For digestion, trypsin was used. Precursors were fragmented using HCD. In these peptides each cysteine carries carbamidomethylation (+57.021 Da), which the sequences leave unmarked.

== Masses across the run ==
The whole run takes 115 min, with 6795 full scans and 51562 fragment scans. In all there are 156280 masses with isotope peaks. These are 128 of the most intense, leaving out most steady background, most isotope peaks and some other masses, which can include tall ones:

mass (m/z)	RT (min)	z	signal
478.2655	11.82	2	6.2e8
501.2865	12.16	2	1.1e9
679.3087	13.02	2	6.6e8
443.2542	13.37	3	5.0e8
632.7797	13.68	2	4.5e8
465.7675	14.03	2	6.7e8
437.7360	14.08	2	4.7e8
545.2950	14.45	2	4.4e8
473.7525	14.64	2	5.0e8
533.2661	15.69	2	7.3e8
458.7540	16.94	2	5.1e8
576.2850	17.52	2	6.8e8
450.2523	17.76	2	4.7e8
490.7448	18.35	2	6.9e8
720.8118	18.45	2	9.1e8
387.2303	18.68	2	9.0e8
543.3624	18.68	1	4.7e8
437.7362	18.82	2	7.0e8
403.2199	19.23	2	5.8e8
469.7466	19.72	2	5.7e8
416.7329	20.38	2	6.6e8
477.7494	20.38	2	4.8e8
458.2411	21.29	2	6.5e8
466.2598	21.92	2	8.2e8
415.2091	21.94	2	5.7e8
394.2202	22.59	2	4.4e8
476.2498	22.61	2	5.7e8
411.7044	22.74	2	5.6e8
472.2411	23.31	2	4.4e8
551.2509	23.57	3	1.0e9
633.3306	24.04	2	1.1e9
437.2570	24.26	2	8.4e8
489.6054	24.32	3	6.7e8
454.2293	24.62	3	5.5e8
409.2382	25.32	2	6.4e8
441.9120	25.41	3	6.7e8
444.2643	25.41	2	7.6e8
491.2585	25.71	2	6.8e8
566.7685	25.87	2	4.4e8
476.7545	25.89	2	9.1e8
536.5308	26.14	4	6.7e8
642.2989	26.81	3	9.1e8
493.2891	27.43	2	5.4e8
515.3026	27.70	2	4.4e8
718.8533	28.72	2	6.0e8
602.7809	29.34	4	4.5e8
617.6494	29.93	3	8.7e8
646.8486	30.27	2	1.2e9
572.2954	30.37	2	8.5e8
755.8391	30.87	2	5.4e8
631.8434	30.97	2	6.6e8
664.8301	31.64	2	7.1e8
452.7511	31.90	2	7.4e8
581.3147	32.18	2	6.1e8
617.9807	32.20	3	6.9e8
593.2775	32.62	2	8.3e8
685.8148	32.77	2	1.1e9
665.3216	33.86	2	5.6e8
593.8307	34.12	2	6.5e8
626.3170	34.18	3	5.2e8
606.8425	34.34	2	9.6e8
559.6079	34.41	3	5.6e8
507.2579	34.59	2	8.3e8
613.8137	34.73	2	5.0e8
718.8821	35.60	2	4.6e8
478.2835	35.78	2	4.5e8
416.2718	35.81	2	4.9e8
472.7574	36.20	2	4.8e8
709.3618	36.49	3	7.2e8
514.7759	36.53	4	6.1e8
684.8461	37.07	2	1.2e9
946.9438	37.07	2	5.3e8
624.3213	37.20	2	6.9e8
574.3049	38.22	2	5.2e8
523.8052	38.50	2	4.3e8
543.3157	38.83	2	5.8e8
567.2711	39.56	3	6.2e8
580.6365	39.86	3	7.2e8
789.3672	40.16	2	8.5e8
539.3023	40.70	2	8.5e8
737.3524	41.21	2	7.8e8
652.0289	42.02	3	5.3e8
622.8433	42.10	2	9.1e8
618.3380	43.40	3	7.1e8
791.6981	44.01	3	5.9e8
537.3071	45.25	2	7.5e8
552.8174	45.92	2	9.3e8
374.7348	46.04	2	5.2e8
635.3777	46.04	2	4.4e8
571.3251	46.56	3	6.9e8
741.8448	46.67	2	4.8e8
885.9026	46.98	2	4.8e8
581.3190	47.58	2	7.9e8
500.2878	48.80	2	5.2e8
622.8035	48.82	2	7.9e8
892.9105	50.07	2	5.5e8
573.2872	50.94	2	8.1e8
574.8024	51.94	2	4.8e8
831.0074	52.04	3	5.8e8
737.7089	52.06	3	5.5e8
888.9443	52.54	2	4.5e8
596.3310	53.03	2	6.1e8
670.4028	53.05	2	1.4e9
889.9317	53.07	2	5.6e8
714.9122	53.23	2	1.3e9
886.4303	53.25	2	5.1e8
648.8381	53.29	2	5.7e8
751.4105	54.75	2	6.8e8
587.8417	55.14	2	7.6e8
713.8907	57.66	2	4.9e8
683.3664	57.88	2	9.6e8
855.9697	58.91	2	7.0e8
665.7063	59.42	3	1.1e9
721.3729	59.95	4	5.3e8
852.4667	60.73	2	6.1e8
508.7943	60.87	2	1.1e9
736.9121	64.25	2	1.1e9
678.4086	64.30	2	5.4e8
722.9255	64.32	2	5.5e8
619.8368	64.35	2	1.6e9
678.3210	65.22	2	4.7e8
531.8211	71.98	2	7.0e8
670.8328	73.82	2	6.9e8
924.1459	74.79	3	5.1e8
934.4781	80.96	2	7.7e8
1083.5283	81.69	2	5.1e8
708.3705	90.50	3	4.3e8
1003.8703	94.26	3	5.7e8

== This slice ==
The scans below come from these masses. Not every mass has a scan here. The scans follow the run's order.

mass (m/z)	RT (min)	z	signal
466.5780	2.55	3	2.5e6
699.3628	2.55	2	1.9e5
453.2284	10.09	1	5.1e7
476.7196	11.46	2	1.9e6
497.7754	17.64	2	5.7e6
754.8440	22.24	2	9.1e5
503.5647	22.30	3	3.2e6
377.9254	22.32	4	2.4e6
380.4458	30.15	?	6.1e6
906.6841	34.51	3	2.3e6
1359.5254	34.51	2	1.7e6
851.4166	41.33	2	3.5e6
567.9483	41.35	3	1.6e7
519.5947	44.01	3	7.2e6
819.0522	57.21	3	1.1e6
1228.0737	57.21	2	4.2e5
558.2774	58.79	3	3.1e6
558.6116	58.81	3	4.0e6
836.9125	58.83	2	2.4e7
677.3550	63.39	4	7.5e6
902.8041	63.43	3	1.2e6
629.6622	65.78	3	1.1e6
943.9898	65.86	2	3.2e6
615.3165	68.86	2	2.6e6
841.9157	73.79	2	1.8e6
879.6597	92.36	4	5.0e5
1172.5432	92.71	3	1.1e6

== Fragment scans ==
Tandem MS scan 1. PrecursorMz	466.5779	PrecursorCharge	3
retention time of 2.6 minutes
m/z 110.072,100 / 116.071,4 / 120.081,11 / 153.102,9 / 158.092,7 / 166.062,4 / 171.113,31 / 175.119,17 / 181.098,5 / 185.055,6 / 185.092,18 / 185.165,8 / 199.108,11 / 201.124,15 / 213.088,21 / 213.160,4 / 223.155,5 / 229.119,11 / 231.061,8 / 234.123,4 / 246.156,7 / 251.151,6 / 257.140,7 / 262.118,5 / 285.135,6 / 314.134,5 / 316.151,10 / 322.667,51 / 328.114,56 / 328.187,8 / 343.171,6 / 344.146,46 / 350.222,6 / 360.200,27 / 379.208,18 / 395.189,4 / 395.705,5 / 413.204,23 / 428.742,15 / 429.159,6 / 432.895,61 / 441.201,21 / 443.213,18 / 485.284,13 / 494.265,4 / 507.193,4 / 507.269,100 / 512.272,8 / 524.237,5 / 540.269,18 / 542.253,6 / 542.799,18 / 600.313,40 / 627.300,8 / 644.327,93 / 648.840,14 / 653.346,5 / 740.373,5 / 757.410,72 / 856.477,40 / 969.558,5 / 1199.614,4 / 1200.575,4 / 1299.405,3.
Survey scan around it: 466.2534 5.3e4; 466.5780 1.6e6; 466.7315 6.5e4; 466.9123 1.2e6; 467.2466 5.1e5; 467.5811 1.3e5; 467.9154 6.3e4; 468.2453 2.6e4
Fragment ions: y1 at 175.12, y2 at 246.16, y3 at 360.20, y4 at 507.27, y5 at 644.33, y5^2+ at 322.67, y6 at 757.41, y6^2+ at 379.21, y7 at 856.48, y7^2+ at 428.74, y8 at 969.56, y8^2+ at 485.28, y9^2+ at 542.80, y10 at 1199.61, y10^2+ at 600.31, y11^2+ at 648.84, y11^3+ at 432.90, b2 at 199.11, b3 at 314.13, b4 at 429.16, b5 at 542.25, y1-NH3 at 158.09, y3-NH3 at 343.17, y5-NH3 at 627.30, y6-NH3 at 740.37, b2-H2O at 181.10, b5-H2O at 524.24, a2 at 171.11, internal-PD-CO at 185.09, internal-IV-CO at 185.17, internal-DI-CO at 201.12, internal-PD at 213.09, internal-IV at 213.16, internal-LH-CO at 223.16, internal-DI at 229.12, internal-DD at 231.06, internal-FN-CO at 234.12, internal-LH at 251.15, internal-HF-CO at 257.14, internal-FN at 262.12, internal-HF at 285.14, internal-PDD at 328.11, internal-DIV at 328.19, internal-DDI at 344.15, internal-PDDI at 441.20, internal-DDIV at 443.21, internal-PDDIV at 540.27, internal-PDDIVL at 653.35, imm(H) at 110.07, imm(F) at 120.08
Top hit: TPDDIVLHFNAR, secure

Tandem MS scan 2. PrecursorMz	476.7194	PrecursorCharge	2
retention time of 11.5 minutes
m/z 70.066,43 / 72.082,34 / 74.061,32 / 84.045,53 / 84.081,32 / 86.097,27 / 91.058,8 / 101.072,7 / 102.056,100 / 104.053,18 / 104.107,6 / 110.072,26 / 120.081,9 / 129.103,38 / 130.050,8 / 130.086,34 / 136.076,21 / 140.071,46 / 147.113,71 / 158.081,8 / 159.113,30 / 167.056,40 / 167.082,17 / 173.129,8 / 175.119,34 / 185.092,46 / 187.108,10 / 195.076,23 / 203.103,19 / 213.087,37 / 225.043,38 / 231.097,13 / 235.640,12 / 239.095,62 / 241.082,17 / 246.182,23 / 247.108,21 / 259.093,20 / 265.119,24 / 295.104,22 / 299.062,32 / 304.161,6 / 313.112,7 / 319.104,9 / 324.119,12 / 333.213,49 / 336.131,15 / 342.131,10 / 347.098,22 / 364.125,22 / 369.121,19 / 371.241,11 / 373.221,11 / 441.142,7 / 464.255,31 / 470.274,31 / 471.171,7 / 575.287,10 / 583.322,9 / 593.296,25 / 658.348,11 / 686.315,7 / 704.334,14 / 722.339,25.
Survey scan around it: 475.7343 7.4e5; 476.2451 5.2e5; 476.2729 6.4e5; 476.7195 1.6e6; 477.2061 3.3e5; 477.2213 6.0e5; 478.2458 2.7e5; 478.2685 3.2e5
Fragment ions: y1 at 147.11, y2 at 246.18, y3 at 333.21, y4 at 464.26, y5 at 593.30, y6 at 722.34, b2 at 231.10, y1-H2O at 129.10, y1-NH3 at 130.09, y5-H2O at 575.29, y6-H2O at 704.33, b2-H2O at 213.09, b3-H2O at 342.13, b4-H2O at 471.17, a1 at 102.06, a2 at 203.10, imm(V) at 72.08, imm(T) at 74.06, imm(E-H2O) at 84.05, imm(K-NH3) at 84.08, imm(M) at 104.05
Top hit: ETEEMSVK, secure

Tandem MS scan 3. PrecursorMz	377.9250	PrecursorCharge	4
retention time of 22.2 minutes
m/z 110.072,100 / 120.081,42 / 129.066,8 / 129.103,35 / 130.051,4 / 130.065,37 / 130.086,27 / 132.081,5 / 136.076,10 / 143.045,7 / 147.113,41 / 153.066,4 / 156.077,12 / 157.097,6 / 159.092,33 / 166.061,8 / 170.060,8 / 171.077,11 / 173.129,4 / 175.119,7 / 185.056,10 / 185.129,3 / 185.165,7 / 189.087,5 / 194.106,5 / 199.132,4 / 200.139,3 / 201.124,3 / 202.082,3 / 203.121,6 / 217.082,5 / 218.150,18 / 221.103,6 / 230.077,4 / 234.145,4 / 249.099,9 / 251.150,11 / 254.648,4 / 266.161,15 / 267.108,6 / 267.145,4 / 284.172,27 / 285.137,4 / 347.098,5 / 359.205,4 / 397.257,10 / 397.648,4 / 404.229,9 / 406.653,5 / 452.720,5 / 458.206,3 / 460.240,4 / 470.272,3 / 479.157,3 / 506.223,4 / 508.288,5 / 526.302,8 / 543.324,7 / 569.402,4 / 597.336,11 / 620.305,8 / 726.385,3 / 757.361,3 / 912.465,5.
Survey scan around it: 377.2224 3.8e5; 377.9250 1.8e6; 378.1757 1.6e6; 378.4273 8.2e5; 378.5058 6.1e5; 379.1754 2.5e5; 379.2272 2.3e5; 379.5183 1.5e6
Fragment ions: y1 at 147.11, y2 at 284.17, y3 at 397.26, y3^2+ at 199.13, y4 at 526.30, y5 at 597.34, y6 at 726.39, y7 at 912.47, b2 at 217.08, y1-H2O at 129.10, y1-NH3 at 130.09, y2-H2O at 266.16, y2-NH3 at 267.15, y4-H2O at 508.29, y4-H2O^2+ at 254.65, a2 at 189.09, internal-DN-CO at 202.08, internal-DN at 230.08, internal-EH-H2O at 249.10, internal-IH at 251.15, internal-EH at 267.11, imm(H) at 110.07, imm(W) at 159.09
Top hit: TDNEHWEAEIHK, secure

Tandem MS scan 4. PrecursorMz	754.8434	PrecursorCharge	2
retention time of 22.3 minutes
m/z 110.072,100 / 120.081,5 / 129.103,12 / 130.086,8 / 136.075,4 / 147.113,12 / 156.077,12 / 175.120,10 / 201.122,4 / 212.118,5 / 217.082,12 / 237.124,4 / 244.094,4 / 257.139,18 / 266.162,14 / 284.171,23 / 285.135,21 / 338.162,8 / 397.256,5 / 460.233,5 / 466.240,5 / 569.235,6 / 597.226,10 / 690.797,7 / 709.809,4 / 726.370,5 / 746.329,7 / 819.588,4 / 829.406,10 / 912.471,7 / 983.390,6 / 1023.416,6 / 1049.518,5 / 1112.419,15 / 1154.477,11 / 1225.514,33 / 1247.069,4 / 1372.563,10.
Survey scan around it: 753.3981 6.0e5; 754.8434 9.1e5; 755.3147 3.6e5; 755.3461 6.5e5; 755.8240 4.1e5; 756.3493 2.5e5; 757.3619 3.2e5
The same neutral mass as scan 3, at another charge and at about the same time. Recurring here: scan 3's b2, y1, y2 and y3.
Fragment ions: y1 at 147.11, y2 at 284.17, y3 at 397.26, y8 at 1049.52, b2 at 217.08, b5 at 597.23, b8 at 983.39, b9 at 1112.42, b10 at 1225.51, y1-H2O at 129.10, y1-NH3 at 130.09, y2-H2O at 266.16, a5 at 569.24, p-NH3^2+ at 746.33, internal-NE at 244.09, imm(H) at 110.07
Top hit: TDNEHWEAEIHK, secure

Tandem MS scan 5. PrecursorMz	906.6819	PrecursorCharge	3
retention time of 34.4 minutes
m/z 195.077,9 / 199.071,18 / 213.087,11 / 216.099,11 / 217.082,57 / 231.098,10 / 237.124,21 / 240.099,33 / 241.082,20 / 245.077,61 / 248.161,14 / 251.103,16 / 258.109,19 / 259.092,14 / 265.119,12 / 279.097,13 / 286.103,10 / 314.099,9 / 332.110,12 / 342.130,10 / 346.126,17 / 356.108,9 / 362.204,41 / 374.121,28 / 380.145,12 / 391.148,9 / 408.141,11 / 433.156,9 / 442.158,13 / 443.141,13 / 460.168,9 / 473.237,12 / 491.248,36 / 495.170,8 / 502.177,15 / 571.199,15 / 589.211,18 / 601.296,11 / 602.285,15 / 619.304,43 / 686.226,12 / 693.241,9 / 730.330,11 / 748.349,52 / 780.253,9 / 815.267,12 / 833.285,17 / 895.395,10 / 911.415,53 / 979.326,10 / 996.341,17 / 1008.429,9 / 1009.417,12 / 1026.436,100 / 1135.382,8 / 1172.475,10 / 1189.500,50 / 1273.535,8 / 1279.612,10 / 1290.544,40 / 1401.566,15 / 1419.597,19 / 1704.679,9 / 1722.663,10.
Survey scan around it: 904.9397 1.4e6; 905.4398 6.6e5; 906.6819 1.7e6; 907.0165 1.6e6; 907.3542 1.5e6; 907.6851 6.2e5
Fragment ions: y2 at 248.16, y3 at 362.20, y4 at 491.25, y5 at 619.30, y6 at 748.35, y7 at 911.42, y8 at 1026.44, y9 at 1189.50, y10 at 1290.54, y11 at 1419.60, b2 at 245.08, b3 at 374.12, b4 at 502.18, b5 at 589.21, b7 at 833.29, b8 at 996.34, y4-H2O at 473.24, y4-H2O^2+ at 237.12, y5-H2O at 601.30, y5-NH3 at 602.29, y6-H2O at 730.33, y8-H2O at 1008.43, y8-NH3 at 1009.42, y9-NH3 at 1172.48, y10-NH3 at 1273.54, y11-H2O at 1401.57, y14-H2O at 1704.68, b3-H2O at 356.11, b5-H2O at 571.20, b6-H2O at 686.23, b7-H2O at 815.27, b8-NH3 at 979.33, a2 at 217.08, a3 at 346.13, internal-ET-H2O at 213.09, internal-QS at 216.10, internal-ET at 231.10, internal-EQ-H2O at 240.10, internal-EE-H2O at 241.08, internal-YS at 251.10, internal-EQ at 258.11, internal-EE at 259.09, internal-TY at 265.12, internal-YD at 279.10, internal-SDE-H2O at 314.10, internal-SDE at 332.11, internal-EYS at 380.15, internal-DEY at 408.14, internal-SSEE at 433.16, internal-EQSD at 460.17, internal-SDEY at 495.17
Top hit: DEEQSDEYSSEETYDYEQENTK, secure

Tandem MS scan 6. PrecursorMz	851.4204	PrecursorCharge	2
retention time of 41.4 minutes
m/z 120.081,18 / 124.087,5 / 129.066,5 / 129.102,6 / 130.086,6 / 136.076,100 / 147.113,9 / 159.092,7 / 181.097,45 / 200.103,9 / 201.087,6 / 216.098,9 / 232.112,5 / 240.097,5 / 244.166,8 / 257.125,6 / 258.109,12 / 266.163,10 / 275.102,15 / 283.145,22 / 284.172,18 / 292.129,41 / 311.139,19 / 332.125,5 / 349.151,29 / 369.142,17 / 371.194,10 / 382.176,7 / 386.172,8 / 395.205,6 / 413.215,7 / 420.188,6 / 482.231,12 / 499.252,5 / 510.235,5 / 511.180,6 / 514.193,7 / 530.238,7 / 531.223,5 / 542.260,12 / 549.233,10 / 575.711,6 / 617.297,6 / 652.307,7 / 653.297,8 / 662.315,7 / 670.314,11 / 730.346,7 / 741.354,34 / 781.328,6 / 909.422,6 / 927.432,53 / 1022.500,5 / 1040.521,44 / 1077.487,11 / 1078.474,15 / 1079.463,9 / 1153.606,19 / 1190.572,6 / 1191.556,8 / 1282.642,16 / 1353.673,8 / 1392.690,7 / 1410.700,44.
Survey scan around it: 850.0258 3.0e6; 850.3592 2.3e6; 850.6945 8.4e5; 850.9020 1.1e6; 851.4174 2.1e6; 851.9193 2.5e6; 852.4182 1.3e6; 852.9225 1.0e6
Fragment ions: y1 at 147.11, y2 at 284.17, y3 at 413.22, y4 at 542.26, y5 at 670.31, y6 at 741.35, y7 at 927.43, y8 at 1040.52, y9 at 1153.61, y10 at 1282.64, y11 at 1353.67, y12 at 1410.70, b2 at 292.13, b3 at 349.15, b4 at 420.19, b5 at 549.23, b6 at 662.32, y1-H2O at 129.10, y1-NH3 at 130.09, y2-H2O at 266.16, y3-H2O at 395.21, y5-H2O at 652.31, y7-H2O at 909.42, y8-H2O at 1022.50, y12-H2O at 1392.69, b2-NH3 at 275.10, b3-NH3 at 332.13, b5-H2O at 531.22, internal-GA at 129.07, internal-AQ at 200.10, internal-AE at 201.09, internal-QE-H2O at 240.10, internal-QGA at 257.13, internal-QE at 258.11, internal-GAEI at 371.19, imm(Y) at 136.08, imm(W) at 159.09
Top hit: YQGAEILWAQEEHK, secure

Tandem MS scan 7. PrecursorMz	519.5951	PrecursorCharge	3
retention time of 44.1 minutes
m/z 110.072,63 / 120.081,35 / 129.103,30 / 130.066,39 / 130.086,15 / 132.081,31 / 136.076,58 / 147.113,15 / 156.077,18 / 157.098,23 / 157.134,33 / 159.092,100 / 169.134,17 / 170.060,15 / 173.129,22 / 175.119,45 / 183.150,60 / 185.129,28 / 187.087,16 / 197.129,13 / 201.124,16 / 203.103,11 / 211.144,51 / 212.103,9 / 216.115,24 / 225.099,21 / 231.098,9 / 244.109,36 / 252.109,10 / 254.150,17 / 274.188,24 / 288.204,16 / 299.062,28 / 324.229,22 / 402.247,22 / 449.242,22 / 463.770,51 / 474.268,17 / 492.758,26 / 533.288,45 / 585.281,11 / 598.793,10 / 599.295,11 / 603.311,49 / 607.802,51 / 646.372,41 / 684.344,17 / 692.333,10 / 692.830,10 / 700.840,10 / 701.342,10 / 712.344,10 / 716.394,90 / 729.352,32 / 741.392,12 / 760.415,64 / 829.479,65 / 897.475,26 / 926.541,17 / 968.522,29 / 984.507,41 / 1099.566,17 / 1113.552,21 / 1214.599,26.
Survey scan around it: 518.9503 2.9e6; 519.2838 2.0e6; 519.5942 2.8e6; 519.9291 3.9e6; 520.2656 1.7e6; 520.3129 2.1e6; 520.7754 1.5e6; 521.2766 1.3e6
Fragment ions: y1 at 175.12, y2 at 288.20, y3 at 402.25, y4 at 533.29, y5 at 646.37, y6 at 760.42, y7 at 897.48, y7^2+ at 449.24, y8 at 984.51, y8^2+ at 492.76, y9 at 1113.55, y10 at 1214.60, y10^2+ at 607.80, y11^2+ at 700.84, y12^2+ at 729.35, b2 at 157.10, y10-H2O^2+ at 598.79, y10-NH3^2+ at 599.30, y11-NH3^2+ at 692.33, a2 at 129.10, internal-TE-CO at 203.10, internal-GW-CO at 216.12, internal-SH at 225.10, internal-TE at 231.10, internal-GW at 244.11, internal-HN at 252.11, imm(H) at 110.07, imm(W) at 159.09, y11-NH3^2+ iso1 at 692.83, y11^2+ iso1 at 701.34
Top hit: VGWTESHNLMNLR, secure

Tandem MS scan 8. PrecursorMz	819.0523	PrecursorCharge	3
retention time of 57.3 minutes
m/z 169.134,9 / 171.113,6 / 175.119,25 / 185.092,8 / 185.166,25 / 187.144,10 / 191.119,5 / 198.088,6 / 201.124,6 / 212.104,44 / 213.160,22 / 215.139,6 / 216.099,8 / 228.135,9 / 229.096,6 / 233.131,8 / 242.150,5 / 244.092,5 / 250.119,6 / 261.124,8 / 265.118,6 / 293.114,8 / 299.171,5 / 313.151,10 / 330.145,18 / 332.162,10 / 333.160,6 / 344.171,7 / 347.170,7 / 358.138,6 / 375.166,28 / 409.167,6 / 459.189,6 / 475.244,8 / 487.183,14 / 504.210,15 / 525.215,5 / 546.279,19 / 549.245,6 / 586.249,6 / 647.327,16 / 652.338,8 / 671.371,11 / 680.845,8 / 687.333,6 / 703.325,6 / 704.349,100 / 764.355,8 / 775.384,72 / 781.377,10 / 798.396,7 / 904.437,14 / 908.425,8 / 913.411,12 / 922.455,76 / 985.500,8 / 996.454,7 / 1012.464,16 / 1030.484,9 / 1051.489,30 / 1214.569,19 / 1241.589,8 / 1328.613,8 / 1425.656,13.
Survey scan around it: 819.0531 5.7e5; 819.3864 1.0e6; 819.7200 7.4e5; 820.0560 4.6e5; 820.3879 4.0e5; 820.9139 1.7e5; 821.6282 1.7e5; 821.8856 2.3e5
Fragment ions: y1 at 175.12, y3 at 475.24, y4 at 546.28, y5 at 647.33, y6 at 704.35, y7 at 775.38, y8 at 922.46, y9 at 1051.49, y10 at 1214.57, y11 at 1328.61, y12 at 1425.66, b2 at 213.16, b7 at 798.40, b9 at 1030.48, b11 at 1241.59, y2-NH3 at 344.17, y8-H2O at 904.44, b6-NH3 at 652.34, b7-NH3 at 781.38, a2 at 185.17, internal-PN at 212.10, internal-NE-CO at 216.10, internal-NE at 244.09, internal-YE-CO at 265.12, internal-YE at 293.11, internal-TPN at 313.15, internal-NNE at 358.14, internal-PNY at 375.17, internal-EMTP at 459.19, internal-PNYE at 504.21
Top hit: IVVNNEEMTPNYEFAGTANWR, secure

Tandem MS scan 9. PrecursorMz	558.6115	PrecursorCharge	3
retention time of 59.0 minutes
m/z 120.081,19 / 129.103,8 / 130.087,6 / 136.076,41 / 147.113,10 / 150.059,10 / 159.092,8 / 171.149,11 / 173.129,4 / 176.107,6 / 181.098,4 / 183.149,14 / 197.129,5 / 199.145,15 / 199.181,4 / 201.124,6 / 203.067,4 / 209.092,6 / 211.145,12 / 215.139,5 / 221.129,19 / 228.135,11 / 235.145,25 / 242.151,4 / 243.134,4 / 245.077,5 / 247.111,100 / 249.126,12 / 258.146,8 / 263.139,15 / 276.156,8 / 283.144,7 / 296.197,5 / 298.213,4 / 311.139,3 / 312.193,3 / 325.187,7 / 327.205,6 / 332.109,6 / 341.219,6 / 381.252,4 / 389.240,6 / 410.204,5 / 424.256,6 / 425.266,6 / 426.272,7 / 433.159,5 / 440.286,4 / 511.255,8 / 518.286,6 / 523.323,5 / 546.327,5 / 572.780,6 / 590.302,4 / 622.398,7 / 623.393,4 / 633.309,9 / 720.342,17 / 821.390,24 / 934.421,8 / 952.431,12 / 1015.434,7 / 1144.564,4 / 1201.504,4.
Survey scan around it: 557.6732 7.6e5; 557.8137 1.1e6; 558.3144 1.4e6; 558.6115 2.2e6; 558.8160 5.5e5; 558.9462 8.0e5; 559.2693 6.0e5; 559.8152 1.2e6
Fragment ions: y1 at 147.11, y2 at 276.16, y3 at 389.24, y4 at 518.29, y5 at 633.31, y6 at 720.34, y7 at 821.39, y8 at 952.43, b2 at 263.14, b3 at 410.20, b4 at 511.26, y1-H2O at 129.10, y1-NH3 at 130.09, y2-H2O at 258.15, y8-H2O at 934.42, y10-H2O at 1144.56, y10-H2O^2+ at 572.78, b5-H2O at 590.30, a2 at 235.15, internal-TPL at 312.19, internal-SDE at 332.11, internal-TSDE at 433.16, imm(F) at 120.08, imm(Y) at 136.08
Top hit: VYFTPLMTSDELEK with an M+1 precursor, secure

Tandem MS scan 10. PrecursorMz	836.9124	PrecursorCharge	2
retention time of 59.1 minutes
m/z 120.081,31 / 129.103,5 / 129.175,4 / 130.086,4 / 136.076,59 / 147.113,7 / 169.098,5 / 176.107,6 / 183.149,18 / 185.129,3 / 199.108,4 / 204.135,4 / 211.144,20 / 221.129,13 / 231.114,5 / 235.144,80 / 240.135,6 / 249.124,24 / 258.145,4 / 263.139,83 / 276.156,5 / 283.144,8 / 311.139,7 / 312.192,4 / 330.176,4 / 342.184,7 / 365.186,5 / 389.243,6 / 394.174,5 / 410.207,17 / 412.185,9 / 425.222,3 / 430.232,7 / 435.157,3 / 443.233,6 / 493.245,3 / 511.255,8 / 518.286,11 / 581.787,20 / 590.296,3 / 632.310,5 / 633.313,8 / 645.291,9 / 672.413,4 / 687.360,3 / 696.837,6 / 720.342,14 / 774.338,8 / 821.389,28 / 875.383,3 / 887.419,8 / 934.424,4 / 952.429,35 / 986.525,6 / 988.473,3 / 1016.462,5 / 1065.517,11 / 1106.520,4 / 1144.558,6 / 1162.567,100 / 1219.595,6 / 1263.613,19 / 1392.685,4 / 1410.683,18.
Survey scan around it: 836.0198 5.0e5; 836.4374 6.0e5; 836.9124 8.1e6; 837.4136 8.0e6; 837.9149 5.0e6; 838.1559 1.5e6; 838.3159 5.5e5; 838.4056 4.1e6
Fragment ions: y1 at 147.11, y2 at 276.16, y3 at 389.24, y4 at 518.29, y5 at 633.31, y6 at 720.34, y7 at 821.39, y8 at 952.43, y9 at 1065.52, y10 at 1162.57, y10^2+ at 581.79, y11 at 1263.61, y11^2+ at 632.31, y12 at 1410.68, b2 at 263.14, b3 at 410.21, b4 at 511.26, y1-H2O at 129.10, y1-NH3 at 130.09, y2-H2O at 258.15, y8-H2O at 934.42, y10-H2O at 1144.56, y12-H2O^2+ at 696.84, b4-H2O at 493.25, b5-H2O at 590.30, a2 at 235.14, internal-PL-CO at 183.15, internal-TP at 199.11, internal-PL at 211.14, internal-FT-CO at 221.13, internal-FT-H2O at 231.11, internal-FT at 249.12, internal-YF-CO at 283.14, internal-YF at 311.14, internal-TPL at 312.19, internal-PLM at 342.18, internal-YFT-H2O at 394.17, internal-YFT at 412.19, internal-MTSD at 435.16, internal-TPLM at 443.23, internal-PLMTSD at 645.29, imm(F) at 120.08, imm(Y) at 136.08
Top hit: VYFTPLMTSDELEK, secure

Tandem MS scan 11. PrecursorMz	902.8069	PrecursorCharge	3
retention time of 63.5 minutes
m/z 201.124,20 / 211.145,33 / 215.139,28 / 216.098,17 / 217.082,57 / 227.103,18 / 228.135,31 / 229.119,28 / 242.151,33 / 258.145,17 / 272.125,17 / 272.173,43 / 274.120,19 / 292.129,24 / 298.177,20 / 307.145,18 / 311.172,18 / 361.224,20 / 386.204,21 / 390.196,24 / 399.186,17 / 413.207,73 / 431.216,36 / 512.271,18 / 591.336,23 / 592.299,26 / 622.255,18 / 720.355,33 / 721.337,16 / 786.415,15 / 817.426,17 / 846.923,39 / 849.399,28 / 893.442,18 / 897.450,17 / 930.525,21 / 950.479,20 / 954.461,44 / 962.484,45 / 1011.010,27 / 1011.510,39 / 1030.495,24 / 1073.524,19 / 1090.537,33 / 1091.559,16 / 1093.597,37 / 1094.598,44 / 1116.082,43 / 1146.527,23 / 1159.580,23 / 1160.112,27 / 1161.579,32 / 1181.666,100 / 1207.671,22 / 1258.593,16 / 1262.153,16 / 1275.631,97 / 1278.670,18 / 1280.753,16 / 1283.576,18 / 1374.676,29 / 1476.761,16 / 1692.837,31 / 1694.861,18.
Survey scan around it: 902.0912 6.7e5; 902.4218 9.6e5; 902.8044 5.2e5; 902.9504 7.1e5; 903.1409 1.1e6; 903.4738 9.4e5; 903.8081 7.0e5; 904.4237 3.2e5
Fragment ions: y3 at 390.20, y7 at 893.44, y8 at 1030.50, y14 at 1692.84, y14^2+ at 846.92, y15^2+ at 897.45, y16^2+ at 954.46, y17^2+ at 1011.01, y19^2+ at 1116.08, y20^2+ at 1159.58, b3 at 242.15, y2-H2O at 258.15, b11-H2O at 1093.60, b11-NH3 at 1094.60, internal-GFS-H2O at 274.12, internal-GFS at 292.13, internal-SPI at 298.18, y17^2+ iso1 at 1011.51
Top hit: AIGFSPIINTPSLLHDHNEFLNEK, probable

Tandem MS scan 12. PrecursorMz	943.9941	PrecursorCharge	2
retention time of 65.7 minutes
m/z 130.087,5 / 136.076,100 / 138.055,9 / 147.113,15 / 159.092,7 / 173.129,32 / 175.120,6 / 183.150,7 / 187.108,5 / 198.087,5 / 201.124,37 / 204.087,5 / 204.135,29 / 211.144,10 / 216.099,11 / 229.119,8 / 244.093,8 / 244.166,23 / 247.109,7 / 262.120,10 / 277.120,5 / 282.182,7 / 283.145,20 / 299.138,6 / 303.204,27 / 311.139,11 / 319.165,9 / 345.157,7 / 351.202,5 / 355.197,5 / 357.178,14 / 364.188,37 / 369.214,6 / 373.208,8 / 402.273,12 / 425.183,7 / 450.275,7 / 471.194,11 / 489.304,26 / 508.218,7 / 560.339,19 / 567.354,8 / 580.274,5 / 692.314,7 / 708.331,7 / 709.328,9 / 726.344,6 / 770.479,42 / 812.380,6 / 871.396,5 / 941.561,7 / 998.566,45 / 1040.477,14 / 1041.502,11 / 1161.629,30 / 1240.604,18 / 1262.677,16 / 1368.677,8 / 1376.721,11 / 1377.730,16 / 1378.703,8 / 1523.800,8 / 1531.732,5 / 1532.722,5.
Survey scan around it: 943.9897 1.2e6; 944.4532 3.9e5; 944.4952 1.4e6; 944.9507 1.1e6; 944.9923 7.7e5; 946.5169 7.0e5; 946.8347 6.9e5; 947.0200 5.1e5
Fragment ions: y1 at 147.11, y2 at 204.14, y3 at 303.20, y4 at 402.27, y5 at 489.30, y6 at 560.34, y8 at 770.48, y11 at 998.57, y12 at 1161.63, y13 at 1262.68, y14 at 1376.72, y15 at 1523.80, b2 at 201.12, b3 at 364.19, b6 at 726.34, y1-NH3 at 130.09, y2-NH3 at 187.11, b6-H2O at 708.33, b6-NH3 at 709.33, b7-H2O at 871.40, a2 at 173.13, internal-PL-CO at 183.15, internal-NT-H2O at 198.09, internal-PL at 211.14, internal-NT at 216.10, internal-FN at 262.12, internal-PLA at 282.18, internal-YF-CO at 283.15, internal-YF at 311.14, internal-PLAS at 369.21, internal-YFN at 425.18, internal-PLASVV at 567.35, imm(Y) at 136.08, y14 iso1 at 1377.73
Top hit: SLYFNTYGGNPLASVVGK, probable

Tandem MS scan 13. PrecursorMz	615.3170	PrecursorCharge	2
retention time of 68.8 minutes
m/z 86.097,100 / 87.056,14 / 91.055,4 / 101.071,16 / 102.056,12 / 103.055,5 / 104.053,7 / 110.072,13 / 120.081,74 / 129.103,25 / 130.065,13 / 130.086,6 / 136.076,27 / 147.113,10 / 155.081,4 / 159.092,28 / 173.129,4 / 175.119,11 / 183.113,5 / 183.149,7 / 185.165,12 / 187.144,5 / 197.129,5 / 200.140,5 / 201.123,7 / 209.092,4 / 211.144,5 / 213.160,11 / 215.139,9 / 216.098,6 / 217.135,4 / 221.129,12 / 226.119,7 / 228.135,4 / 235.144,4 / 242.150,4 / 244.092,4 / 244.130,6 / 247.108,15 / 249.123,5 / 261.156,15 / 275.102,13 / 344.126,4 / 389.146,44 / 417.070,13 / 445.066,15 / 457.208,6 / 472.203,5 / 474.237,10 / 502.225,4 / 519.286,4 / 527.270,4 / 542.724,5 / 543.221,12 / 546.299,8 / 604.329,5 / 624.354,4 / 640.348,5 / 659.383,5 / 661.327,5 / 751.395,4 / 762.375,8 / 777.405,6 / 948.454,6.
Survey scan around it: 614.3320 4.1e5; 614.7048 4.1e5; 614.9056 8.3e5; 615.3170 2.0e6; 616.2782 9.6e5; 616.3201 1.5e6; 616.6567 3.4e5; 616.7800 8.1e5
Fragment ions: none made
Top hit: unassigned

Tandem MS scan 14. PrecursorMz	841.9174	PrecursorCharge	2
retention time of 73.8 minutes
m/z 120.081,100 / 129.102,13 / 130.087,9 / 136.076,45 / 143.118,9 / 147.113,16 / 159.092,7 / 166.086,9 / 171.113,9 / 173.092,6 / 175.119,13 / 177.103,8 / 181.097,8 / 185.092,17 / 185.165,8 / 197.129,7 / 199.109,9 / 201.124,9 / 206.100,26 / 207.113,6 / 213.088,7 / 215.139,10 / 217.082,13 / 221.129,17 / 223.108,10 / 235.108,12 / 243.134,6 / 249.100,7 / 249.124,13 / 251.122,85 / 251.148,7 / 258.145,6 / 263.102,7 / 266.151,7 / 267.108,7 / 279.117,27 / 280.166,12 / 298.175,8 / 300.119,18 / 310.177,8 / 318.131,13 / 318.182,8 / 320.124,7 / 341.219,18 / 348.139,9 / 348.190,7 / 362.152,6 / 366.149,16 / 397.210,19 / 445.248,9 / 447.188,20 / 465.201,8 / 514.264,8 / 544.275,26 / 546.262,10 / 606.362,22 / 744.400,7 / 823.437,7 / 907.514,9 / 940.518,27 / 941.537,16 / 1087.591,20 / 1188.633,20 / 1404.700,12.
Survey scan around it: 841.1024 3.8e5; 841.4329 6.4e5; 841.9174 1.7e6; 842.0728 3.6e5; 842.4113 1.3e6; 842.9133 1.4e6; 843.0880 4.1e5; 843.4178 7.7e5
Fragment ions: y1 at 147.11, y2 at 310.18, y3 at 397.21, y4 at 544.28, y6 at 744.40, y8 at 940.52, y9 at 1087.59, y10 at 1188.63, y12 at 1404.70, b2 at 279.12, b3 at 366.15, y1-H2O at 129.10, y1-NH3 at 130.09, y7-H2O at 823.44, b3-H2O at 348.14, a2 at 251.12, internal-PS at 185.09, internal-VP at 197.13, internal-SI at 201.12, internal-FS-CO at 207.11, internal-SE at 217.08, internal-TF-CO at 221.13, internal-FS at 235.11, internal-TF at 249.12, internal-PSI-H2O at 280.17, internal-PSI at 298.18, internal-SET-H2O at 300.12, internal-SET at 318.13, internal-TFV at 348.19, internal-TFVP at 445.25, internal-FSET at 465.20, imm(F) at 120.08, imm(Y) at 136.08
Top hit: MFSETFVPSIFSYK, probable

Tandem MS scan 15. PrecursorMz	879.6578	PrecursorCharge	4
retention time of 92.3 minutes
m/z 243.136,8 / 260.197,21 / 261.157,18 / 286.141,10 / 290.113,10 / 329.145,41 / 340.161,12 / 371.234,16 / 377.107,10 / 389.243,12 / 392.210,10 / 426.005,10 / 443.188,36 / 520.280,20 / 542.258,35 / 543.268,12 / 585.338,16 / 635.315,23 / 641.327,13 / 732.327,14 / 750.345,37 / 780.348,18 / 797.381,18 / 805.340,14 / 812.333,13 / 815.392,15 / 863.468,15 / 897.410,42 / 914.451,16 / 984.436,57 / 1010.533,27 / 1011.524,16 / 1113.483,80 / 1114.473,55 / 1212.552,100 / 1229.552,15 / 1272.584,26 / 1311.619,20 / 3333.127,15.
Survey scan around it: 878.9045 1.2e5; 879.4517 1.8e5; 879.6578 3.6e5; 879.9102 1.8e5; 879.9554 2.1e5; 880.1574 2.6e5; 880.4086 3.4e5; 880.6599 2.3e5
Fragment ions: y2 at 260.20, y3 at 389.24, y4 at 520.28, y5 at 635.32, y6 at 750.35, y7 at 897.41, y8 at 984.44, y9 at 1113.48, y10 at 1212.55, y11 at 1311.62, b3 at 329.15, b4 at 443.19, b5 at 542.26, b8 at 815.39, b9 at 914.45, b13 at 1272.58, y3-H2O at 371.23, y6-H2O at 732.33, b8-H2O at 797.38, internal-IE at 243.14, internal-VDA at 286.14
Top hit: NDVNVSSVVDADGLIEGNYDQVVESFDDMELK, secure

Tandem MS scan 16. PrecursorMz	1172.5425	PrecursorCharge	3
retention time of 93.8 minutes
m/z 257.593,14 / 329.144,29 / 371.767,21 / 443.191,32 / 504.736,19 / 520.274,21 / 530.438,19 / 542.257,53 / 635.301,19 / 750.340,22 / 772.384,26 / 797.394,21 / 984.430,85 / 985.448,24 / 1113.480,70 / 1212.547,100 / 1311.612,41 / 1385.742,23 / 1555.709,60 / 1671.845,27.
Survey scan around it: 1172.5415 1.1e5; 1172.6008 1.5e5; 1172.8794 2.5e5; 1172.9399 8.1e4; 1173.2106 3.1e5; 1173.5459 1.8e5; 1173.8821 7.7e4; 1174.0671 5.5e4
The same neutral mass as scan 15, in a different charge state. The peaks in common include scan 15's b5, y4, y5, y6, y8, y9, y10 and y11.
Fragment ions: y4 at 520.27, y5 at 635.30, y6 at 750.34, y8 at 984.43, y9 at 1113.48, y10 at 1212.55, y11 at 1311.61, b3 at 329.14, b4 at 443.19, b5 at 542.26, b8-H2O at 797.39
Top hit: NDVNVSSVVDADGLIEGNYDQVVESFDDMELK, probable

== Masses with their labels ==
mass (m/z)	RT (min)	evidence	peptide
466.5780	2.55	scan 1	TPDDIVLHFNAR
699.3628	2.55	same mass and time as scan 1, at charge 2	TPDDIVLHFNAR
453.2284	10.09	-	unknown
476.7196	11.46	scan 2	ETEEMSVK
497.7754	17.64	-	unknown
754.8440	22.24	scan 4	TDNEHWEAEIHK
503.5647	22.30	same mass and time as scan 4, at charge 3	TDNEHWEAEIHK
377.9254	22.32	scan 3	TDNEHWEAEIHK
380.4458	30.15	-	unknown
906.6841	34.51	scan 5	DEEQSDEYSSEETYDYEQENTK
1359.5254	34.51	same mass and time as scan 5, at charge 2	DEEQSDEYSSEETYDYEQENTK
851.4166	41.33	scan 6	YQGAEILWAQEEHK
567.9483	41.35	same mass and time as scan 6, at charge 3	YQGAEILWAQEEHK
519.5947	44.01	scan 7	VGWTESHNLMNLR
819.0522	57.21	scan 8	IVVNNEEMTPNYEFAGTANWR
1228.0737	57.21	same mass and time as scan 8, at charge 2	IVVNNEEMTPNYEFAGTANWR
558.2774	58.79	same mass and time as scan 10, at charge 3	VYFTPLMTSDELEK
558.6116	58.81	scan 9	VYFTPLMTSDELEK with an M+1 precursor
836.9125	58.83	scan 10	VYFTPLMTSDELEK
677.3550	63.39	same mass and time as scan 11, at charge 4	AIGFSPIINTPSLLHDHNEFLNEK
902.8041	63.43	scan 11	AIGFSPIINTPSLLHDHNEFLNEK
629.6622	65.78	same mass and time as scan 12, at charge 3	SLYFNTYGGNPLASVVGK
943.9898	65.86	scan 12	SLYFNTYGGNPLASVVGK
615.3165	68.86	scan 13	unknown
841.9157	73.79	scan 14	MFSETFVPSIFSYK
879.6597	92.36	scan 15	NDVNVSSVVDADGLIEGNYDQVVESFDDMELK
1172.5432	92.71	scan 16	NDVNVSSVVDADGLIEGNYDQVVESFDDMELK